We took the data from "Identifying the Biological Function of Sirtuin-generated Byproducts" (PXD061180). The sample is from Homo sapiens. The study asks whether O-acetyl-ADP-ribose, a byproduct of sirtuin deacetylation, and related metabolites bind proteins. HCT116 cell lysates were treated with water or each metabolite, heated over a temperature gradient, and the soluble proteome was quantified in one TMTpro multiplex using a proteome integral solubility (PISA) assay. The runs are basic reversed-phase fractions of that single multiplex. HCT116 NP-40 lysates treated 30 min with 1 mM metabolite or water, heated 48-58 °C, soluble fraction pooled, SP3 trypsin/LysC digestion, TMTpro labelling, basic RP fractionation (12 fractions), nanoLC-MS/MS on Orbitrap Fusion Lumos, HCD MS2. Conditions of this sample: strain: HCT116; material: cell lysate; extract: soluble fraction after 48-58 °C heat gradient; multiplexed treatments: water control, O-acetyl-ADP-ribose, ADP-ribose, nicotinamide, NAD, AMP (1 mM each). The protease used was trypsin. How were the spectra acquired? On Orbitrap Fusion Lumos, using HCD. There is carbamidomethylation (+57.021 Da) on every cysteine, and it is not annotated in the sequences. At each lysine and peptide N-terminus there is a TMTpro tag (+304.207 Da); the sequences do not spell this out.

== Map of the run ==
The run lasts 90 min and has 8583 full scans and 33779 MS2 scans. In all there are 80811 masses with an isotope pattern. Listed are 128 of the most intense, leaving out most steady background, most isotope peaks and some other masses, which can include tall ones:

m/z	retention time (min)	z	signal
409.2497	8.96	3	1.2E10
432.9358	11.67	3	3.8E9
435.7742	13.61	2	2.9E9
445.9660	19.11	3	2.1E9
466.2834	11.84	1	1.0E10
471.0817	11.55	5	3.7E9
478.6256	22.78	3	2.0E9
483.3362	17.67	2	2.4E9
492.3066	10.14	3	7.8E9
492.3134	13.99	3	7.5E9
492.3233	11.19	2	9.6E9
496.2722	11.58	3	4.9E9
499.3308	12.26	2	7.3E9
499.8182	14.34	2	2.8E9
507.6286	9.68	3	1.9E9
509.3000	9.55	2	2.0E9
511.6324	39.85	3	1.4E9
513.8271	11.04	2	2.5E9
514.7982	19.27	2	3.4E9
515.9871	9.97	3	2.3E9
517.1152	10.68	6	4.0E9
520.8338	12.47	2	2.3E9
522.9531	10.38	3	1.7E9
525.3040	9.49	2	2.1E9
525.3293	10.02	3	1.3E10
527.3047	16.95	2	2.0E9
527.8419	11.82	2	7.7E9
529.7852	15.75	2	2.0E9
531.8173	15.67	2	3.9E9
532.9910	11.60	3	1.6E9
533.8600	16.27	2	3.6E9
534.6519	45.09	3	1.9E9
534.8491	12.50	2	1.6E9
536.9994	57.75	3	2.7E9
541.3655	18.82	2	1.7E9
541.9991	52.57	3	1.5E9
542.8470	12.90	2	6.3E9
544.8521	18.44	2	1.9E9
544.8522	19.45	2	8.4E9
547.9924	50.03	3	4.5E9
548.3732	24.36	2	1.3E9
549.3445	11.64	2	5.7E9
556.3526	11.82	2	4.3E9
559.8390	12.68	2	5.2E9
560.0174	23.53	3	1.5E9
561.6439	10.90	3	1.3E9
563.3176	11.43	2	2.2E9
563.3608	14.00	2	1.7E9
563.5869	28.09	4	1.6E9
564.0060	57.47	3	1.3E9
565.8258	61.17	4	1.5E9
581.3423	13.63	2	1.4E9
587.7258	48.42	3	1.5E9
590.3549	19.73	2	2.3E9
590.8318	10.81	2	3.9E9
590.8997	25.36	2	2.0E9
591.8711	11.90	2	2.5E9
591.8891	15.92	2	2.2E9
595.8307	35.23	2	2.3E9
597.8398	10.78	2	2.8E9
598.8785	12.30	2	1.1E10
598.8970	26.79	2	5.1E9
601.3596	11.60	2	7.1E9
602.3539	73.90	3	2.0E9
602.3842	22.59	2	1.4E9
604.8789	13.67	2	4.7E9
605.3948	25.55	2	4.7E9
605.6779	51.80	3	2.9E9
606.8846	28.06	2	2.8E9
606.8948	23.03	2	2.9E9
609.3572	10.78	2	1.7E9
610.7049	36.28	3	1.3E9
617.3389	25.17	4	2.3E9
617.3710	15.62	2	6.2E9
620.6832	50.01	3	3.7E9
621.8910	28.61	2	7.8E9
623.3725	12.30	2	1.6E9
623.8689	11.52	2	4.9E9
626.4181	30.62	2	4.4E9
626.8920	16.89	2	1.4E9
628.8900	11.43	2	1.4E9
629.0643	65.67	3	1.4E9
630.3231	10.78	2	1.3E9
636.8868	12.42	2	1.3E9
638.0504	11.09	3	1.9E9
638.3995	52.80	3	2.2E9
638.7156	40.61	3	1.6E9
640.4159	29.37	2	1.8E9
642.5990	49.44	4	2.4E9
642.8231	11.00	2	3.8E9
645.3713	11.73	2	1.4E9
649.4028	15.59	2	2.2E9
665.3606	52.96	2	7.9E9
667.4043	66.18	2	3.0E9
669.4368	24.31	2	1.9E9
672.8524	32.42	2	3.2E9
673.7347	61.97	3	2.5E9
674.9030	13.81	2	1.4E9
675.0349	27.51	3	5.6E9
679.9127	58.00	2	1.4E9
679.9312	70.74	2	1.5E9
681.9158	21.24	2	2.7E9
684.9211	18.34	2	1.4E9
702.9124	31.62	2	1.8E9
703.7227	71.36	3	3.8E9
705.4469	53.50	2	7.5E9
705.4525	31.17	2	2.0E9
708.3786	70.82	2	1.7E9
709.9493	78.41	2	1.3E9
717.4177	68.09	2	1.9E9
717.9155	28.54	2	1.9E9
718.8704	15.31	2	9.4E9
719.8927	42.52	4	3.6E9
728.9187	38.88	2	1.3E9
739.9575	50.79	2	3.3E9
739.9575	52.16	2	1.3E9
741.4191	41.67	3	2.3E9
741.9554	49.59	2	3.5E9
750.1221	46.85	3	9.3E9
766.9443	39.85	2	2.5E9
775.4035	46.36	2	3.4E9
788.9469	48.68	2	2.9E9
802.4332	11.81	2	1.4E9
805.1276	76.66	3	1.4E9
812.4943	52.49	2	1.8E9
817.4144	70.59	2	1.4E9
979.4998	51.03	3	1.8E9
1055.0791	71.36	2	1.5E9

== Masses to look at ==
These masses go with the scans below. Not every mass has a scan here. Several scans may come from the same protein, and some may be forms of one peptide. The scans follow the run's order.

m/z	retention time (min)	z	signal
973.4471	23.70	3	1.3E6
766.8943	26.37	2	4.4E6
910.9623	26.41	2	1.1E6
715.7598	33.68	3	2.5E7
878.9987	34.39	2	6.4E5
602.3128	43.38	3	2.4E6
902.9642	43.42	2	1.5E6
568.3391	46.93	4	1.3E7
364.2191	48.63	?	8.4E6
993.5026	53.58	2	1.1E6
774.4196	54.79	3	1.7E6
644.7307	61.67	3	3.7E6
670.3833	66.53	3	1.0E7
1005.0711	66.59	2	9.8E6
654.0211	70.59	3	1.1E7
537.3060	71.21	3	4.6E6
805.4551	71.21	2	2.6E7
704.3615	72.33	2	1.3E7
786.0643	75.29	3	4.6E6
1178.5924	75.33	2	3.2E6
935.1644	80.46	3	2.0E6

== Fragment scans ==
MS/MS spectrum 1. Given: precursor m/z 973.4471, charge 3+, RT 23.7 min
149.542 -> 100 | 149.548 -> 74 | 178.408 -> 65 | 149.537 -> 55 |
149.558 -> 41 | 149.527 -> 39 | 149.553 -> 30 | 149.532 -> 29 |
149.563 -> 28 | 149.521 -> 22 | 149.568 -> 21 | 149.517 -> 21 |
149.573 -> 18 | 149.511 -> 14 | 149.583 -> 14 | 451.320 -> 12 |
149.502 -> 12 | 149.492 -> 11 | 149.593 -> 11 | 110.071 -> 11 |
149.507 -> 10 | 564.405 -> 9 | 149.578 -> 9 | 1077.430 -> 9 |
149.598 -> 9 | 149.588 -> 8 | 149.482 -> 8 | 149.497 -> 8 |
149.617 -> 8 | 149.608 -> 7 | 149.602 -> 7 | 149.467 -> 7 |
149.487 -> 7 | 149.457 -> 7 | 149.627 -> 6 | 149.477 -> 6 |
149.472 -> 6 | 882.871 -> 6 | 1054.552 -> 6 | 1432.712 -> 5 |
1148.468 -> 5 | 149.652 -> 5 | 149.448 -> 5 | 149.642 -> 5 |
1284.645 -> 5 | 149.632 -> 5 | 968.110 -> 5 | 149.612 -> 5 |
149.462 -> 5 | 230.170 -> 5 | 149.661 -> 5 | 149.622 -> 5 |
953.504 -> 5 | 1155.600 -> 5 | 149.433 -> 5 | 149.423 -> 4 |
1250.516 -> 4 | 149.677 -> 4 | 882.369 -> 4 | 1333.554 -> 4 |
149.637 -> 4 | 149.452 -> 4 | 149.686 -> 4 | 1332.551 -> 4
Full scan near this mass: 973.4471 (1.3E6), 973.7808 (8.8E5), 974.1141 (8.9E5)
Suggested sequence: CSCSYDATTHFETTCNDIK
ID confidence: highly likely
Protein: Rab GDP dissociation inhibitor alpha (GDI1, P31150)
Fragment ions:
ion	m/z
Imm-H	110.071
y1	451.320
y2	564.405
b12++	882.369
b12++ isotope	882.871
y5	953.504
y6	1054.552
b6	1077.430
b7	1148.468
y7	1155.600
y8	1284.645
b9-H2O	1332.551
b9-H2O isotope	1333.554

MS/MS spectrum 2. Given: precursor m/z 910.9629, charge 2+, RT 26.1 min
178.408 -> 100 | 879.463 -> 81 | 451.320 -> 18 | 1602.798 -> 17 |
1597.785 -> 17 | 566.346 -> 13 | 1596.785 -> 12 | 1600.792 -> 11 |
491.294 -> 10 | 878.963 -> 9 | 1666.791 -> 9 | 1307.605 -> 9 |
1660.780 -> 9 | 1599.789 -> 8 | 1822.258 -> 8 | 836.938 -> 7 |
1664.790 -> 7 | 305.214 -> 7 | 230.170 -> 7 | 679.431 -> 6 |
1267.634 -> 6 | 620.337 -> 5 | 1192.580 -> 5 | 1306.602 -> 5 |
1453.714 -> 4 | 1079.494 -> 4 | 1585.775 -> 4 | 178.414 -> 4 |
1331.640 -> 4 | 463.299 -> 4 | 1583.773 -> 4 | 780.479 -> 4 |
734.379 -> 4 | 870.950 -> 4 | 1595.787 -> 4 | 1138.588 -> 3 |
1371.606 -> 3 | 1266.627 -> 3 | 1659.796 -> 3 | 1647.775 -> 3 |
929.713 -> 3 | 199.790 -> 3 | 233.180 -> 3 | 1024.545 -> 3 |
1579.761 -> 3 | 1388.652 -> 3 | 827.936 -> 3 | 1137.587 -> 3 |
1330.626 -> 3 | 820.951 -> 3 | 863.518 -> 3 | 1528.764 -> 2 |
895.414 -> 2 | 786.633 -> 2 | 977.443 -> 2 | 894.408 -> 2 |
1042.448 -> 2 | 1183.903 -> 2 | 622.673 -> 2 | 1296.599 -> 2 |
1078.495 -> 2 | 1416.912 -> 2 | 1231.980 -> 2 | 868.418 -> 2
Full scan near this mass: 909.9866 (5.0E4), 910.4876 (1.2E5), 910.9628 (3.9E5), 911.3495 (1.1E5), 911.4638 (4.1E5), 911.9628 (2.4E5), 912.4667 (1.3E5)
Suggested sequence: WENCM[Oxidation]TIDK
ID confidence: highly likely
Protein: Plasma alpha-L-fucosidase (FUCA2, Q9BTY2)
Fragment ions:
ion	m/z
cleaved tag	305.214
y1	451.320
a1	463.299
b1	491.294
y2	566.346
b2	620.337
y3	679.431
b3	734.379
y4	780.479
y5-CH4SO	863.518
precursor-CH4SO++	878.963
b4	894.408
b4 isotope	895.414
b5-CH4SO	977.443
b6-CH4SO	1078.495
y7-CH4SO	1137.587
y7-CH4SO isotope	1138.588
y8-CH4SO	1266.627
b8-CH4SO	1306.602
y8	1330.626
y8 isotope	1331.640

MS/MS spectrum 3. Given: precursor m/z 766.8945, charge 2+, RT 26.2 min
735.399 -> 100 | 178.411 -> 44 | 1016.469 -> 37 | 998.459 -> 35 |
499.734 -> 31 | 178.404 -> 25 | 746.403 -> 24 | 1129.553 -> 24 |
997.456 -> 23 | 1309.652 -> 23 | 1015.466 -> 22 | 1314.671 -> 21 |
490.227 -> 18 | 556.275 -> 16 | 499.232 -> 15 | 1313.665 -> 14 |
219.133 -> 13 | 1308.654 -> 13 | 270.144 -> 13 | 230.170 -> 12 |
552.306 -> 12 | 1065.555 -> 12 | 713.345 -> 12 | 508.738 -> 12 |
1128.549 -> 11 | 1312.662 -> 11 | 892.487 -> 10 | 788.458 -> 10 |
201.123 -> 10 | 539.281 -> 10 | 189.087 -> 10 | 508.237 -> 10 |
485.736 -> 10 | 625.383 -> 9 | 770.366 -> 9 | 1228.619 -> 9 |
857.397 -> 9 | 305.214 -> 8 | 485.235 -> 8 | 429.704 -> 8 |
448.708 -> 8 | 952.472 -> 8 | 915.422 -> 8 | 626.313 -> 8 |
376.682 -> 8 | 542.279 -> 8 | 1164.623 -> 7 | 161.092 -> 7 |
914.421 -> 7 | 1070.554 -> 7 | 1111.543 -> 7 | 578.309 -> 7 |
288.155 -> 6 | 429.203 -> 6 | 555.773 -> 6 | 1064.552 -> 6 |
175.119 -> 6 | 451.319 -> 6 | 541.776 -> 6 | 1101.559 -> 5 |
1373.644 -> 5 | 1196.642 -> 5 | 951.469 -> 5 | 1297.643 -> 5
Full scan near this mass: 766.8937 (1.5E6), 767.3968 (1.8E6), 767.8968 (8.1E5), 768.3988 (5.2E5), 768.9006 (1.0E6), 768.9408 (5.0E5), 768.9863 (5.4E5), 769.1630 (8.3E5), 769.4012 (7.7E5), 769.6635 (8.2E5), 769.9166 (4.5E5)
Suggested sequence: SM[Oxidation]SSGSGTLVSTV
ID confidence: almost certain
Protein: Isoform 4 of BAR/IMD domain-containing adapter protein 2 (BAIAP2, Q9UQB8-4) (or a close relative)
Fragment ions:
ion	m/z
y2-H2O	201.123
y2	219.133
y3-H2O	288.155
cleaved tag	305.214
b2	539.281
b3	626.313
b4	713.345
b5	770.366
b6	857.397
b7	914.421
b7 isotope	915.422
b8-CH4SO	951.469
b8-H2O	997.456
b8	1015.466
b9-CH4SO	1064.552
b9	1128.549

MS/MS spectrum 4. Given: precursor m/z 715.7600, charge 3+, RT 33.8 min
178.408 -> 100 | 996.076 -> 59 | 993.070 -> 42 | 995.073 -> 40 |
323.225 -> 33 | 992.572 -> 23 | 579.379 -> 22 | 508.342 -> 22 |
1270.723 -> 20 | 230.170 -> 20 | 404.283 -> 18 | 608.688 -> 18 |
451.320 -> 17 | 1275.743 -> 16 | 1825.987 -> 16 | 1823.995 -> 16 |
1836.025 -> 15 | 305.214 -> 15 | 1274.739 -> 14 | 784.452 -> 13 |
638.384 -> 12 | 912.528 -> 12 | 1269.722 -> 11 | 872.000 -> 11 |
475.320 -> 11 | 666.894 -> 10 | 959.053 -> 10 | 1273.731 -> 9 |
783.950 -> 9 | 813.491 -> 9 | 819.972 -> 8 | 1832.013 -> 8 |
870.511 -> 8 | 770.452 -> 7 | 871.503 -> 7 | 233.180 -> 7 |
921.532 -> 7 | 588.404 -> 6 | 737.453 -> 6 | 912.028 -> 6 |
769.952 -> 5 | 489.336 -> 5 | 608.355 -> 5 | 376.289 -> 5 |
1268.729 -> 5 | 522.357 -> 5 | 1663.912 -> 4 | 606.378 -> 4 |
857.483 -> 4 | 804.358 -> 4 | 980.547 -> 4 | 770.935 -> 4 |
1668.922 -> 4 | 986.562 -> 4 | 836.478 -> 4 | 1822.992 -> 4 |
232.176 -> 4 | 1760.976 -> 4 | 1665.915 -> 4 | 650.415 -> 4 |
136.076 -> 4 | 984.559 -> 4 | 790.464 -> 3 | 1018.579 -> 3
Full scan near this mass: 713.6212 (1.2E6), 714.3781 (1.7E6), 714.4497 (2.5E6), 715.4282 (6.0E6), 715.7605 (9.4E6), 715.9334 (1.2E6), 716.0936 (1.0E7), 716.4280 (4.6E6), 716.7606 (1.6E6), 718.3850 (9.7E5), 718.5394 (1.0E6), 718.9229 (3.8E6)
Suggested sequence: none found

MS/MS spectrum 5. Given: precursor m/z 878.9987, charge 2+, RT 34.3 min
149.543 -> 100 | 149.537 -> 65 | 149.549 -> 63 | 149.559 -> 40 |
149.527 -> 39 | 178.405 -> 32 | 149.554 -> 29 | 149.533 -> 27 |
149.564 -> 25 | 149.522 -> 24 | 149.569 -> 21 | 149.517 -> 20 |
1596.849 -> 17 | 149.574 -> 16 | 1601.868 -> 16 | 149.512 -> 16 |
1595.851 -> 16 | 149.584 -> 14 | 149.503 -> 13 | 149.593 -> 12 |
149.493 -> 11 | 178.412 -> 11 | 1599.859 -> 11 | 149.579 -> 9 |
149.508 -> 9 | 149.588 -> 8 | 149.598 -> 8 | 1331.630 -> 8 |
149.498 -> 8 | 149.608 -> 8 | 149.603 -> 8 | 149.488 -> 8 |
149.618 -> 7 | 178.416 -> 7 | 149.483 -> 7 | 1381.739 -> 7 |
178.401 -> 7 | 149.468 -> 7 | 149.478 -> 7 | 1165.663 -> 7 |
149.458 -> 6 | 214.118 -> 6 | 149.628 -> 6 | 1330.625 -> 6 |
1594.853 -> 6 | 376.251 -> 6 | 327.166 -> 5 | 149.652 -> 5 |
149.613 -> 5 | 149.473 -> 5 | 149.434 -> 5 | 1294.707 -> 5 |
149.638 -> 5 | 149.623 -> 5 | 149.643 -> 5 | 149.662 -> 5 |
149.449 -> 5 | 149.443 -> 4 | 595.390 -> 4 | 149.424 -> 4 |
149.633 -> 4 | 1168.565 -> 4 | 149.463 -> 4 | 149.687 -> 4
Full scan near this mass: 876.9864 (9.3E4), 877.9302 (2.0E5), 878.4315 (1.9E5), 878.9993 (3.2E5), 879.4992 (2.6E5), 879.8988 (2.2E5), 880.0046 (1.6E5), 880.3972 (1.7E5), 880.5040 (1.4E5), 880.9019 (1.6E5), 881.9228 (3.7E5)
Suggested sequence: ASEGAAAAAASPPLLR
ID confidence: more likely than not
Protein: Synaptic vesicle membrane protein VAT-1 homolog (VAT1, Q99536), if the peptide is right
Fragment ions:
ion	m/z
b1	376.251
y5	595.390
y13	1165.663
y14	1294.707
y15	1381.739

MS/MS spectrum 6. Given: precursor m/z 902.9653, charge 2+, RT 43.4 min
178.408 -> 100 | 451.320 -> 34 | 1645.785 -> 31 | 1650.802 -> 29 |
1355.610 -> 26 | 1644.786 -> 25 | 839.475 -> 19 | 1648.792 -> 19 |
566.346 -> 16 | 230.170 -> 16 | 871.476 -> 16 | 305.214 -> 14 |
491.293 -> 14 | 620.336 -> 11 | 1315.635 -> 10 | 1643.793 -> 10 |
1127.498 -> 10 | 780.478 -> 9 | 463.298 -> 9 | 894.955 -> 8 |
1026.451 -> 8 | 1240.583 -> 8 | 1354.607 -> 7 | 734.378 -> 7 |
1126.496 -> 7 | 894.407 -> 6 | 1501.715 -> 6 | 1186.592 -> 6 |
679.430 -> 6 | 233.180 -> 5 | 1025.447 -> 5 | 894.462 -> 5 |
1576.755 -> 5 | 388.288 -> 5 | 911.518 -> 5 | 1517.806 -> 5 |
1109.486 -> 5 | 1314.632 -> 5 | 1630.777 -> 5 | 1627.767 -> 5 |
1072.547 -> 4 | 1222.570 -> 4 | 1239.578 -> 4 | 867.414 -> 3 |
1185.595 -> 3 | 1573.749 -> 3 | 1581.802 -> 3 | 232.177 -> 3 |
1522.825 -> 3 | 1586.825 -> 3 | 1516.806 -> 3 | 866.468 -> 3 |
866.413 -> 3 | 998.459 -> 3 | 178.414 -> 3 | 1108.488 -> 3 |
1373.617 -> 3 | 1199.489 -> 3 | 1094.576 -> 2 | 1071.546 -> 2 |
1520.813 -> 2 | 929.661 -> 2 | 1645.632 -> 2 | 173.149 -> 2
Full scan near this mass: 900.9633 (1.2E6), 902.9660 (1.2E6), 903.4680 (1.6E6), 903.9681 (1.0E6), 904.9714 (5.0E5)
Relative to scan 2, this peptide measures about 16.00 Da lighter. The peaks in common include scan 2's b1, b2, b3, b4, y1, y2, y3 and y4. Shifted by that mass: scan 2's y8 to 1314.632.
Suggested sequence: WENCMTIDK
ID confidence: almost certain
Protein: Plasma alpha-L-fucosidase (FUCA2, Q9BTY2)
Fragment ions:
ion	m/z
cleaved tag	305.214
y1	451.320
a1	463.298
b1	491.293
y2	566.346
b2	620.336
y3	679.430
b3	734.378
y4	780.478
a4	866.413
b4	894.407
y5	911.518
b5	1025.447
y6	1071.546
b6-H2O	1108.488
b6	1126.496
b6 isotope	1127.498
y7	1185.595
b7	1239.578
y8	1314.632
b8	1354.607

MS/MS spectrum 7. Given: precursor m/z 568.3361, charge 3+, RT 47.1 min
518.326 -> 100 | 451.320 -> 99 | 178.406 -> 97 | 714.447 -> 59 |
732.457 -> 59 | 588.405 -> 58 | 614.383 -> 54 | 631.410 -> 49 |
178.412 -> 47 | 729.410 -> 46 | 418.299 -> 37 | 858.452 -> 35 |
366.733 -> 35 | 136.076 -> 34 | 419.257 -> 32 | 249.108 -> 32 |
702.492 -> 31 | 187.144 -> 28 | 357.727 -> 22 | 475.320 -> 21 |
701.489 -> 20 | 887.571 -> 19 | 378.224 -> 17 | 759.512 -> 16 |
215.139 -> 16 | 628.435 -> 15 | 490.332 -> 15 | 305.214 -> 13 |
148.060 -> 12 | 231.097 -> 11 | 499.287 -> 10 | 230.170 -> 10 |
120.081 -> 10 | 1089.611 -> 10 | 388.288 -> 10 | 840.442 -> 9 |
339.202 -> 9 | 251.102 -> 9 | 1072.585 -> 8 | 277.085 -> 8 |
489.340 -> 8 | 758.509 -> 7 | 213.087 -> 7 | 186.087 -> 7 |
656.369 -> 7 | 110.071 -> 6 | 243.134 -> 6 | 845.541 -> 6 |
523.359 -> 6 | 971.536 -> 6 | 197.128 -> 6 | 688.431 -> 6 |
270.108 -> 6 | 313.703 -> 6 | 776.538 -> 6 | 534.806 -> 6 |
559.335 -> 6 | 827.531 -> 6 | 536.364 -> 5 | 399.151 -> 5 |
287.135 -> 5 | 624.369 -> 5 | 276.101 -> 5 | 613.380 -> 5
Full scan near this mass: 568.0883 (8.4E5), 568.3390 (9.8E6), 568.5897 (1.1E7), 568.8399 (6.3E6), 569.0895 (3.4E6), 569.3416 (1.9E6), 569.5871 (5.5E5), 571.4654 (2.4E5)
Suggested sequence: NVITIEDYK
ID confidence: almost certain
Protein: CDK2-associated and cullin domain-containing protein 1 (CACUL1, Q86Y37)
Fragment ions:
ion	m/z
Imm-Y	136.076
internal-IT-CO	187.144
internal-IT-H2O	197.128
internal-IT	215.139
internal-IE	243.134
cleaved tag	305.214
b1	419.257
y1	451.320
a2	490.332
b2	518.326
y2	614.383
b3	631.410
b4-H2O	714.447
y3	729.410
b4	732.457
b5-H2O	827.531
y4-H2O	840.442
b5	845.541
y4	858.452
y5	971.536
y6	1072.585
b7	1089.611

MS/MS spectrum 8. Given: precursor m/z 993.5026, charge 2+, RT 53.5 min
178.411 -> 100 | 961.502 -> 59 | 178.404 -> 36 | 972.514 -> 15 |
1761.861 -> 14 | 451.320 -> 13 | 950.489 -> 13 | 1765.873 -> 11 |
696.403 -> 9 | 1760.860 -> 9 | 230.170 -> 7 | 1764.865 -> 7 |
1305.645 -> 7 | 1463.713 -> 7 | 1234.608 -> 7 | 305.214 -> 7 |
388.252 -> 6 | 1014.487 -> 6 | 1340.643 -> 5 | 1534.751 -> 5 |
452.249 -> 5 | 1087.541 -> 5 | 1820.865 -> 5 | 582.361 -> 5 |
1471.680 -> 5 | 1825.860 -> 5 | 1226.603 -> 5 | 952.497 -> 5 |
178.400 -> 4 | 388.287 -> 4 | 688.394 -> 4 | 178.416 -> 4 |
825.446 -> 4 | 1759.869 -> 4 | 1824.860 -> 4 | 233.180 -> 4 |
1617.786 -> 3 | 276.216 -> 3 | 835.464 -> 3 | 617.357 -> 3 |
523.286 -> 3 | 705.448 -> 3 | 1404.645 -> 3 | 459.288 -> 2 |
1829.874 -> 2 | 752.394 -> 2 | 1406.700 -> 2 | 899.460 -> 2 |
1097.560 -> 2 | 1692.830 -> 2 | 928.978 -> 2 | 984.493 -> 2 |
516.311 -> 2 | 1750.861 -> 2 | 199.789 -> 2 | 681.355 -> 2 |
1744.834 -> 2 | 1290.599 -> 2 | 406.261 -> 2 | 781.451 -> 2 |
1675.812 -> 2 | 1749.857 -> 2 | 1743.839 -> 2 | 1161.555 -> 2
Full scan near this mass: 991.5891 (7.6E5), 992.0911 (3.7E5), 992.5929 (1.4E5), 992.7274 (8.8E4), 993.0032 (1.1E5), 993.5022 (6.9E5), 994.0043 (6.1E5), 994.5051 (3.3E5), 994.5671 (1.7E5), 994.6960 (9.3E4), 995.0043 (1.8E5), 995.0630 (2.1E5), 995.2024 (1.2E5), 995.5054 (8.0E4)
Suggested sequence: M[Oxidation]AGTAFDFENMK
ID confidence: almost certain
Protein: Rab GDP dissociation inhibitor alpha (GDI1, P31150)
Fragment ions:
ion	m/z
cleaved tag	305.214
y1	451.320
b1	452.249
b2-CH4SO	459.288
b3-CH4SO	516.311
b2	523.286
y2	582.361
b4-CH4SO	617.357
b4	681.355
b5-CH4SO	688.394
y3	696.403
b5	752.394
y4	825.446
b6-CH4SO	835.464
b6	899.460
b7-CH4SO	950.489
precursor-CH4SO++	961.502
y5	972.514
precursor-H2O++	984.493
b7	1014.487
y6	1087.541
b8-CH4SO	1097.560
b8	1161.555
b9-CH4SO	1226.603
y7	1234.608
b9	1290.599
y8	1305.645
b10-CH4SO	1340.643
b10	1404.645
y9	1406.700
y10	1463.713
b11-CH4SO	1471.680
y11	1534.751

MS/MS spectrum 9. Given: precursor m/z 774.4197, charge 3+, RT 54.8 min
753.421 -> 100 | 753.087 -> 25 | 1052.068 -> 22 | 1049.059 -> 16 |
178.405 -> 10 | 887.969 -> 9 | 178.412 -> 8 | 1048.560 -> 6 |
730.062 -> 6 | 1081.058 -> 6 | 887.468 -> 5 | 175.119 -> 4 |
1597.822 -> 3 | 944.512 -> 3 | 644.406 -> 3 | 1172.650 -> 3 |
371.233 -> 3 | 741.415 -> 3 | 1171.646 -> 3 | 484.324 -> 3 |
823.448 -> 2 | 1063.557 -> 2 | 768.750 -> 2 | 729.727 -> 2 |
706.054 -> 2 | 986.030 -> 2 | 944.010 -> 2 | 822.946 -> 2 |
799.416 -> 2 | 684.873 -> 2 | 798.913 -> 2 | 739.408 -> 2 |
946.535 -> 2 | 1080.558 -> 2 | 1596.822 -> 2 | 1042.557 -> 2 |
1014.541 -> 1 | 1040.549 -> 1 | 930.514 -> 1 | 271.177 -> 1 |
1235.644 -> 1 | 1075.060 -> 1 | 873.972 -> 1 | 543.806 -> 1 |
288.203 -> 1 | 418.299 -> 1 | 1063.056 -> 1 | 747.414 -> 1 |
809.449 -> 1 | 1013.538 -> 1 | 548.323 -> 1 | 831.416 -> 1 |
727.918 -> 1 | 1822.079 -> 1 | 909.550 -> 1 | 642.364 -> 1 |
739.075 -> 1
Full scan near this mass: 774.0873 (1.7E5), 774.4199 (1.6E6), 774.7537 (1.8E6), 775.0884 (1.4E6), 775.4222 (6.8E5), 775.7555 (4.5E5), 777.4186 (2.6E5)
Suggested sequence: LSRPPACPQGLYELM[Oxidation]LR
ID confidence: highly likely
Protein: Epithelial discoidin domain-containing receptor 1 (DDR1, Q08345)
Fragment ions:
ion	m/z
y1	175.119
y2-NH3	271.177
y2	288.203
b4-NH3++	371.233
b1	418.299
y4-CH4SO	484.324
b7++	543.806
y4	548.323
b3-NH3	644.406
b10++	684.873
b11++	741.415
precursor-CH4SO+++	753.087
precursor-NH3+++	768.750
b12++	822.946
b12++ isotope	823.448
b13++	887.468
b13++ isotope	887.969
b6-NH3	909.550
b14++	944.010
b14++ isotope	944.512
y8-CH4SO	946.535
y10-CH4SO	1171.646
y10-CH4SO isotope	1172.650
y10	1235.644
y14-CH4SO	1596.822

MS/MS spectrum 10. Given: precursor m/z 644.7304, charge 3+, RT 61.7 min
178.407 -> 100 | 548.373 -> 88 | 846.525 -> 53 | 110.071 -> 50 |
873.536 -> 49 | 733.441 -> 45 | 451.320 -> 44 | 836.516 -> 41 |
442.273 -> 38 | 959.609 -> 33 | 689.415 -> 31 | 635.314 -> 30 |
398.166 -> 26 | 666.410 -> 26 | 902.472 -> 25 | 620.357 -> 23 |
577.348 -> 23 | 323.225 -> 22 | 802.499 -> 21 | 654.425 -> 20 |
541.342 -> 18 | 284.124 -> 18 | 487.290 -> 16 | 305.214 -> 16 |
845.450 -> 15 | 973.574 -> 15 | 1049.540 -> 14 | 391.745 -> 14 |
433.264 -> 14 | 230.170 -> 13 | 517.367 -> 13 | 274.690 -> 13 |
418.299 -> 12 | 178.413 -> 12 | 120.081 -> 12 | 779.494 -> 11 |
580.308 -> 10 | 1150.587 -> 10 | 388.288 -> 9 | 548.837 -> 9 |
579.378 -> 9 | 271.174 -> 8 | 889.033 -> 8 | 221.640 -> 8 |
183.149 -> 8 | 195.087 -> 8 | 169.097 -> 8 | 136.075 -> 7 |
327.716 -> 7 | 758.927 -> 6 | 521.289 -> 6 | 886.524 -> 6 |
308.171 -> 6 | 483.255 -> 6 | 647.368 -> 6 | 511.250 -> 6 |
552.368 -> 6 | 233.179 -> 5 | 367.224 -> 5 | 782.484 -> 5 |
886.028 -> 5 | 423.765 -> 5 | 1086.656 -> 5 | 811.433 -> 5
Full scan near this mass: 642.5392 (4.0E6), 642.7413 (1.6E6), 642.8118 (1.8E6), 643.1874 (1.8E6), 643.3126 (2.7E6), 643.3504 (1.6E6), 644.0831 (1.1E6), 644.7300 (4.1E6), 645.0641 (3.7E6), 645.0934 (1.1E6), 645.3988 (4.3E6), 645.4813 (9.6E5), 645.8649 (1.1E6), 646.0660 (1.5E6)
Suggested sequence: DTVLLLHGLSQK
ID confidence: almost certain
Protein: ATR-interacting protein (ATRIP, Q8WXE1)
Fragment ions:
ion	m/z
Imm-H	110.071
cleaved tag	305.214
internal-LHG	308.171
y1	451.320
y6++	487.290
b2	521.289
b7++	548.837
b8++	577.348
y2	579.378
b3	620.357
y3	666.410
b4	733.441
y4	779.494
y5	836.516
b5	846.525
b6	959.609
y6	973.574
y7	1086.656

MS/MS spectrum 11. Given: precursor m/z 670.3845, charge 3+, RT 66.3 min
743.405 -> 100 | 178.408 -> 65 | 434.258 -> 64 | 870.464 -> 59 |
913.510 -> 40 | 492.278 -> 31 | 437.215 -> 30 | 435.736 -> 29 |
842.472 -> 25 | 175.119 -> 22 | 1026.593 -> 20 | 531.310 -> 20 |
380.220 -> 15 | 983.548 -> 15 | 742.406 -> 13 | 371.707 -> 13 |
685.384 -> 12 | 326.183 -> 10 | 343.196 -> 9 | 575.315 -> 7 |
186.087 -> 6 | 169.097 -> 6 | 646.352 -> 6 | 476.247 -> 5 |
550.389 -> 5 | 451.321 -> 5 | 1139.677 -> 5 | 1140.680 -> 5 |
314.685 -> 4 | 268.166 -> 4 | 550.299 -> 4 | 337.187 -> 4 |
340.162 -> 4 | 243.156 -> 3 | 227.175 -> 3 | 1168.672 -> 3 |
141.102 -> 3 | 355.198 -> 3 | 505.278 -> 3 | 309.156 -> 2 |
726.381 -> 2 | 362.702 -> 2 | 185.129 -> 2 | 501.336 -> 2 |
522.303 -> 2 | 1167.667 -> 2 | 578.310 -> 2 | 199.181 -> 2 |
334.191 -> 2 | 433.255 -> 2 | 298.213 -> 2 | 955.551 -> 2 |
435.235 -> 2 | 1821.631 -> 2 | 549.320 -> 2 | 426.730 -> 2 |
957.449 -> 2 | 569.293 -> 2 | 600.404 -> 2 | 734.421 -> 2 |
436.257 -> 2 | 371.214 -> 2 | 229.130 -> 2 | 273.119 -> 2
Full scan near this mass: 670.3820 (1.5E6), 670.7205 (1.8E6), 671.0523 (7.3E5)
Suggested sequence: EPPGGQLLAVPAVSVDR
ID confidence: almost certain
Protein: CDK2-associated and cullin domain-containing protein 1 (CACUL1, Q86Y37)
Fragment ions:
ion	m/z
internal-PA-CO	141.102
internal-PA	169.097
y1	175.119
internal-LA	185.129
internal-GQ	186.087
internal-LL-CO	199.181
internal-LL	227.175
internal-AVP	268.166
y2-NH3	273.119
internal-LLA	298.213
internal-PPGG	309.156
internal-PGGQ	340.162
internal-PAVS	355.198
b1	434.258
internal-PPGGQ	437.215
y4	476.247
b2	531.310
internal-PPGGQL	550.299
internal-PAVSVD	569.293
y5	575.315
y6	646.352
b4	685.384
y7-NH3	726.381
b5	742.406
y7	743.405
y8	842.472
b6	870.464
y9	913.510
a7	955.551
b7	983.548
y10	1026.593
y11	1139.677
y11 isotope	1140.680
b9	1167.667
b9 isotope	1168.672

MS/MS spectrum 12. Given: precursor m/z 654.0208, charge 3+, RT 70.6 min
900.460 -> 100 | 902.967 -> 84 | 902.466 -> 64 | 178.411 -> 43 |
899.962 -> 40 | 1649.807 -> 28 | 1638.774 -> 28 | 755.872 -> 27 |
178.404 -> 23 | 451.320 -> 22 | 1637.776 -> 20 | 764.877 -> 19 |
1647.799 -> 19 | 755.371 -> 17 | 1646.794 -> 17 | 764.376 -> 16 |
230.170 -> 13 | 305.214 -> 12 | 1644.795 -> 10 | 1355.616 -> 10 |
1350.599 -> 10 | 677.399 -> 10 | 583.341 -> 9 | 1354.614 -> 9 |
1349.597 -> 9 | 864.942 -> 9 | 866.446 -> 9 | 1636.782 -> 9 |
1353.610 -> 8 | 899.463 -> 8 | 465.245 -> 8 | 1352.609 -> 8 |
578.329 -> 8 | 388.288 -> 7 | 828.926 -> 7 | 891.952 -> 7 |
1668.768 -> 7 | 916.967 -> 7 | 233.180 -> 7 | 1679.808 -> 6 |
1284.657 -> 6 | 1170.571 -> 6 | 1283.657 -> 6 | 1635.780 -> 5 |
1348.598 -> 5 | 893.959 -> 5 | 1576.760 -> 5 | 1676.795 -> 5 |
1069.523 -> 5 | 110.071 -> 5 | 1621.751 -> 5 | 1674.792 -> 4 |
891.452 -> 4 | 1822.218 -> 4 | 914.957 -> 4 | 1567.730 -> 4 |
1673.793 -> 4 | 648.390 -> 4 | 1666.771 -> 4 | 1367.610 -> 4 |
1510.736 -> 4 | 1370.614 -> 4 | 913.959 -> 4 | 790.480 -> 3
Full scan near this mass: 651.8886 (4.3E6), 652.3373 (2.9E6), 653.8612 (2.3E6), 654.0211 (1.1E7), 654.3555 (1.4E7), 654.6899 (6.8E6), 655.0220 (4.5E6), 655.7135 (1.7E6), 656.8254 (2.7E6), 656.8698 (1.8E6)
Suggested sequence: CLVLTGFGGYDK with a sodium ion in place of a proton (+21.982 Da); the site is not settled
ID confidence: about even
Protein: Synaptic vesicle membrane protein VAT-1 homolog (VAT1, Q99536), if the peptide is right
Fragment ions:
ion	m/z
cleaved tag	305.214
y1	451.320
b1	465.245
b2	578.329
b3	677.399
b4	790.480
y7	1069.523
y8	1170.571
y9	1283.657
y9 isotope	1284.657

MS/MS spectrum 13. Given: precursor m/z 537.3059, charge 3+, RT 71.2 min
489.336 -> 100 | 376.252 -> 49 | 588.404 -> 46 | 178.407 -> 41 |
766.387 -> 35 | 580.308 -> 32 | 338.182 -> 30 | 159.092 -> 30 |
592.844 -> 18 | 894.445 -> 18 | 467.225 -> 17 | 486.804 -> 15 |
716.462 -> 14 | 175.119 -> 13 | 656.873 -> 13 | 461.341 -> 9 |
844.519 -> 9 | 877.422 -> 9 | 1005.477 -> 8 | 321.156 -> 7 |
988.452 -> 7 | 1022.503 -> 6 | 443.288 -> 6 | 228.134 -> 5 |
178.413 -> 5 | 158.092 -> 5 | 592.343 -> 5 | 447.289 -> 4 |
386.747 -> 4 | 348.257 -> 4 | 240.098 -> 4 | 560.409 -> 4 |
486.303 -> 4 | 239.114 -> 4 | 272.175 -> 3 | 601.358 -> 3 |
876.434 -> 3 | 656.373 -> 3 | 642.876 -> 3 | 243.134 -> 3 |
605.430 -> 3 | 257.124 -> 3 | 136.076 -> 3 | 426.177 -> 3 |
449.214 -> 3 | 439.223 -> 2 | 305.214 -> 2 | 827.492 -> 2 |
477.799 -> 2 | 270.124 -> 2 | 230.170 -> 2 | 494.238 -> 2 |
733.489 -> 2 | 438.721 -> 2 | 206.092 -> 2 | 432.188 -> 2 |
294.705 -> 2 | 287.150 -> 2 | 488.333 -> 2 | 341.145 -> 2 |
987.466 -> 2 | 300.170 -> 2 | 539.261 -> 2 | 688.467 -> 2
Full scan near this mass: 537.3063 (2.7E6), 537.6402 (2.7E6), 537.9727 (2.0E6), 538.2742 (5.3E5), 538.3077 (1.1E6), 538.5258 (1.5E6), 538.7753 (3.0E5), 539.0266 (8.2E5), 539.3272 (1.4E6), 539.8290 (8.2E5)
Suggested sequence: AIVQQWLEYR
ID confidence: almost certain
Protein: Eukaryotic translation elongation factor 1 epsilon-1 (EEF1E1, O43324)
Fragment ions:
ion	m/z
Imm-Y	136.076
y1-NH3	158.092
Imm-W	159.092
y1	175.119
internal-VQ	228.134
internal-LE	243.134
internal-QQ	257.124
internal-WL-CO	272.175
internal-WL	300.170
cleaved tag	305.214
y2-NH3	321.156
y2	338.182
a1	348.257
b1	376.252
y6-H2O++	438.721
y3-H2O	449.214
a2	461.341
y3	467.225
b2	489.336
a3	560.409
y4	580.308
b3	588.404
a4	688.467
b4	716.462
y5	766.387
b5-NH3	827.492
b5	844.519
y6-H2O	876.434
y6-NH3	877.422
y6	894.445
y7-NH3	1005.477
y7	1022.503

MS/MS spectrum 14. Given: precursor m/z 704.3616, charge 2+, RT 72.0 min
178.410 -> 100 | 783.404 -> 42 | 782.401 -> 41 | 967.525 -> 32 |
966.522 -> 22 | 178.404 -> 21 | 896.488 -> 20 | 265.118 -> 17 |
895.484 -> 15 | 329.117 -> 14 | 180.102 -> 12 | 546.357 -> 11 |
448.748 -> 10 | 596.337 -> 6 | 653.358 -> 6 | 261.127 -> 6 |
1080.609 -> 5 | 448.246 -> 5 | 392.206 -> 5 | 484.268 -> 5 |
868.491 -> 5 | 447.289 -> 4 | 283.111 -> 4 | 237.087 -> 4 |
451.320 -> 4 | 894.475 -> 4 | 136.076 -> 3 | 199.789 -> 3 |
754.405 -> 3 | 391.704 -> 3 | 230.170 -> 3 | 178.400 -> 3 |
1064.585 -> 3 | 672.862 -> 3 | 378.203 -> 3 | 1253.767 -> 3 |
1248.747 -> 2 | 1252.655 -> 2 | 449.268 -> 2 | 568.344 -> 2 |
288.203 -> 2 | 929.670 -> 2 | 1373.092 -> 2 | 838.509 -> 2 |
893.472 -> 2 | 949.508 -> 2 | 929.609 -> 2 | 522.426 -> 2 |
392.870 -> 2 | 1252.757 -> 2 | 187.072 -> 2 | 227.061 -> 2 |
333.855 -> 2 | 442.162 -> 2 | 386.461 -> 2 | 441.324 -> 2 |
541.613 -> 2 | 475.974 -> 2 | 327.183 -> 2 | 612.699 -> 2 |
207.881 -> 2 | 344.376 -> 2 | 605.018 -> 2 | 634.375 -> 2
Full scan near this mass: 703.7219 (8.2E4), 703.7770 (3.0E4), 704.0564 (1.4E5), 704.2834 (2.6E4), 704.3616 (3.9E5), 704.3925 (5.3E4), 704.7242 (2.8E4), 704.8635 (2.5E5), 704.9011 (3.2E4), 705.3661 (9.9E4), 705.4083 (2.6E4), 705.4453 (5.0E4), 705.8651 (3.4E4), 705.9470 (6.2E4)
Suggested sequence: GSFGELALM[Oxidation]Y
ID confidence: almost certain
Protein: cAMP-dependent protein kinase type II-alpha regulatory subunit (PRKAR2A, P13861) (or a close relative)
Fragment ions:
ion	m/z
Imm-Y	136.076
y2-CH4SO	265.118
y2	329.117
y3-CH4SO	378.203
b2	449.268
a3	568.344
b3	596.337
b4	653.358
a5	754.405
b5	782.401
b6	895.484
b7	966.522

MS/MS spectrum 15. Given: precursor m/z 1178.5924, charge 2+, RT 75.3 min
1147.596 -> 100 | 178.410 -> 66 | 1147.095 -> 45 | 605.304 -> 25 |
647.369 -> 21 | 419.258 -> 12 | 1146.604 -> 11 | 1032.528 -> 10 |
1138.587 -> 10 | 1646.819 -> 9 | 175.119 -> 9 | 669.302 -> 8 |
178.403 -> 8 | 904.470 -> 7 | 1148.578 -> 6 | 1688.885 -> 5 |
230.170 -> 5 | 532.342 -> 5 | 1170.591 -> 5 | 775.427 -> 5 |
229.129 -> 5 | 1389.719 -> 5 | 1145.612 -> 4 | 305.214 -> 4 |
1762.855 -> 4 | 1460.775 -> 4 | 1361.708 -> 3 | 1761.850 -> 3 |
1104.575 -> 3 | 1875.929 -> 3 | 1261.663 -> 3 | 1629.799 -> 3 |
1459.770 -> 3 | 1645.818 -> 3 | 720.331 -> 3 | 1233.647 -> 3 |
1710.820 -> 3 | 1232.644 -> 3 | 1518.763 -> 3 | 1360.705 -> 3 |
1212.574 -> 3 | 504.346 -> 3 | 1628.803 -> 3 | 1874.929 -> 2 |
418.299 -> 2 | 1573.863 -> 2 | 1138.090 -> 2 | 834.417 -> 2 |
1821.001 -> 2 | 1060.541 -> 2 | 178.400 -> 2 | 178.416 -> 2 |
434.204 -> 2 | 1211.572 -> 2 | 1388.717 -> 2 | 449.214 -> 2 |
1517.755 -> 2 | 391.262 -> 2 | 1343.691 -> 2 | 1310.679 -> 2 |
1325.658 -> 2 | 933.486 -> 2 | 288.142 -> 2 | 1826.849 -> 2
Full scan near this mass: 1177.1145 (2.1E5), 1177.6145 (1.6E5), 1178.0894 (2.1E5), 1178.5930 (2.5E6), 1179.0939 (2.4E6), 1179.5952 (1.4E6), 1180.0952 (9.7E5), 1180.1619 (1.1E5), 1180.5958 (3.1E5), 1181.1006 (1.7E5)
Suggested sequence: NLDQEQLSQVLDAM[Oxidation]FER
ID confidence: almost certain
Protein: cAMP-dependent protein kinase type II-alpha regulatory subunit (PRKAR2A, P13861)
Fragment ions:
ion	m/z
y1	175.119
cleaved tag	305.214
a1	391.262
b1	419.258
y3-NH3	434.204
a2	504.346
b2	532.342
y5-CH4SO	605.304
b3	647.369
y5	669.302
y6-CH4SO	720.331
b4	775.427
b5	904.470
b6	1032.528
y9-CH4SO	1060.541
b7	1145.612
y10	1211.572
y10 isotope	1212.574
b8	1232.644
b8 isotope	1233.647
b9	1360.705
b9 isotope	1361.708
y12-CH4SO	1388.717
b10	1459.770
b10 isotope	1460.775
y13-CH4SO	1517.755
y13-CH4SO isotope	1518.763
y14-CH4SO	1645.818

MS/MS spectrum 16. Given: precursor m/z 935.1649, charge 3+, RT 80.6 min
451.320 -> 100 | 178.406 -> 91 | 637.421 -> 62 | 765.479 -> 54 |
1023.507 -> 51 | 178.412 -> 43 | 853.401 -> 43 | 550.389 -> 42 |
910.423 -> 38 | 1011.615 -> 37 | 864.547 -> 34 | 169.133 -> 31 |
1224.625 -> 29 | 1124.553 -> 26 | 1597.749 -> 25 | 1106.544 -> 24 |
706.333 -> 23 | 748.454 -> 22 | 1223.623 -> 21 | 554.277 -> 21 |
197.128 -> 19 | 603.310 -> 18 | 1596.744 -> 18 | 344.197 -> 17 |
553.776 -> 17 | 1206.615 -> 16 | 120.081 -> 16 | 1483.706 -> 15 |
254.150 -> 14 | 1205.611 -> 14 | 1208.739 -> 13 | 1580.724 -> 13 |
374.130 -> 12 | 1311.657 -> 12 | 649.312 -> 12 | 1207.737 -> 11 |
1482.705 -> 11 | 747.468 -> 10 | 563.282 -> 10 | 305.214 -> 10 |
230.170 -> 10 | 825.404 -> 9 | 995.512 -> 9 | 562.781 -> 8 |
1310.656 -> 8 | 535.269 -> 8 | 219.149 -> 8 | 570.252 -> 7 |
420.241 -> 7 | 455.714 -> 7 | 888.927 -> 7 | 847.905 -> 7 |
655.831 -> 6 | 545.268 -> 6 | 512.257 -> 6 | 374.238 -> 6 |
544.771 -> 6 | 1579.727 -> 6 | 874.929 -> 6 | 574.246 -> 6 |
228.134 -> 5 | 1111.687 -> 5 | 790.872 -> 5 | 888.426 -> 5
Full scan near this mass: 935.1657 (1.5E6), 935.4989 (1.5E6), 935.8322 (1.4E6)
Suggested sequence: DDNGFGLTVSGDNPVFVQSVK
ID confidence: almost certain
Protein: Rho guanine nucleotide exchange factor 12 (ARHGEF12, Q9NZN5)
Fragment ions:
ion	m/z
Imm-F	120.081
internal-PV-CO	169.133
internal-PV	197.128
internal-VQ	228.134
cleaved tag	305.214
internal-PVF	344.197
internal-SGDN	374.130
y4-H2O++	374.238
b1	420.241
y1	451.320
b2	535.269
y2	550.389
y3	637.421
b3	649.312
b4	706.333
y4-H2O	747.468
y4-NH3	748.454
y4	765.479
a5	825.404
b5	853.401
y5	864.547
b6	910.423
a7	995.512
y6	1011.615
b7	1023.507
b8-H2O	1106.544
b8	1124.553
b9-H2O	1205.611
b9-H2O isotope	1206.615
y8	1207.737
y8 isotope	1208.739
b9	1223.623
b9 isotope	1224.625
b10	1310.656
b10 isotope	1311.657
b12	1482.705
b12 isotope	1483.706
b13-NH3	1579.727
b13	1596.744
b13 isotope	1597.749

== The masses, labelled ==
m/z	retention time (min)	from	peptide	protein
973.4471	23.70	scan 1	CSCSYDATTHFETTCNDIK	GDI1
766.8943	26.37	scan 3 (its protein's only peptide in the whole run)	SM[Oxidation]SSGSGTLVSTV	BAIAP2 (or a close relative) (rests on one peptide)
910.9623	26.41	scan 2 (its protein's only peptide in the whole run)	WENCM[Oxidation]TIDK	FUCA2 (rests on one peptide)
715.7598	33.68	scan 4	not assigned	-
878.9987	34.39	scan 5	ASEGAAAAAASPPLLR (uncertain)	VAT1, if the peptide is right
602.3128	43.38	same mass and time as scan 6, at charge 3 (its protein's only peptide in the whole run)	WENCMTIDK	FUCA2 (rests on one peptide)
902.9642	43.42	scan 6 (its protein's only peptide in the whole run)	WENCMTIDK	FUCA2 (rests on one peptide)
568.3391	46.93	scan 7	NVITIEDYK	CACUL1
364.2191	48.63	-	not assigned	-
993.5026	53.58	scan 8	M[Oxidation]AGTAFDFENMK	GDI1
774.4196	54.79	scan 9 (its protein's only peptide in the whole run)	LSRPPACPQGLYELM[Oxidation]LR	DDR1 (rests on one peptide)
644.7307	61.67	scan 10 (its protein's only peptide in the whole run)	DTVLLLHGLSQK	ATRIP (rests on one peptide)
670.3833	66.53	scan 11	EPPGGQLLAVPAVSVDR	CACUL1
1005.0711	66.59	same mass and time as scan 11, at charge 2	EPPGGQLLAVPAVSVDR	CACUL1
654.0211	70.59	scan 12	CLVLTGFGGYDK with a sodium ion in place of a proton (+21.982 Da) (unlocalised) (only a guess)	VAT1, if the peptide is right
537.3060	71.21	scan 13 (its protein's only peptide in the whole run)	AIVQQWLEYR	EEF1E1 (rests on one peptide)
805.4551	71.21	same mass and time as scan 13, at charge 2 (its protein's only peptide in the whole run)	AIVQQWLEYR	EEF1E1 (rests on one peptide)
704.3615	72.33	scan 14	GSFGELALM[Oxidation]Y	PRKAR2A (or a close relative)
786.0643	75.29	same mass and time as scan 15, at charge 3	NLDQEQLSQVLDAM[Oxidation]FER	PRKAR2A
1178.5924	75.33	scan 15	NLDQEQLSQVLDAM[Oxidation]FER	PRKAR2A
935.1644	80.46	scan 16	DDNGFGLTVSGDNPVFVQSVK	ARHGEF12

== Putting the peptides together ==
- Scans 1 and 8: 2 peptides of Rab GDP dissociation inhibitor alpha (GDI1, P31150). These scans cover residues 400-418 and 424-435 of its 447 residues.
- Scans 7 and 11: 2 peptides of CDK2-associated and cullin domain-containing protein 1 (CACUL1, Q86Y37). These scans cover residues 51-67 and 125-133 of its 369 residues.
- Scans 14 and 15: 2 peptides of cAMP-dependent protein kinase type II-alpha regulatory subunit (PRKAR2A, P13861). These scans cover residues 142-158 and 204-213 of its 404 residues. 1 of the peptides could also come from a close relative.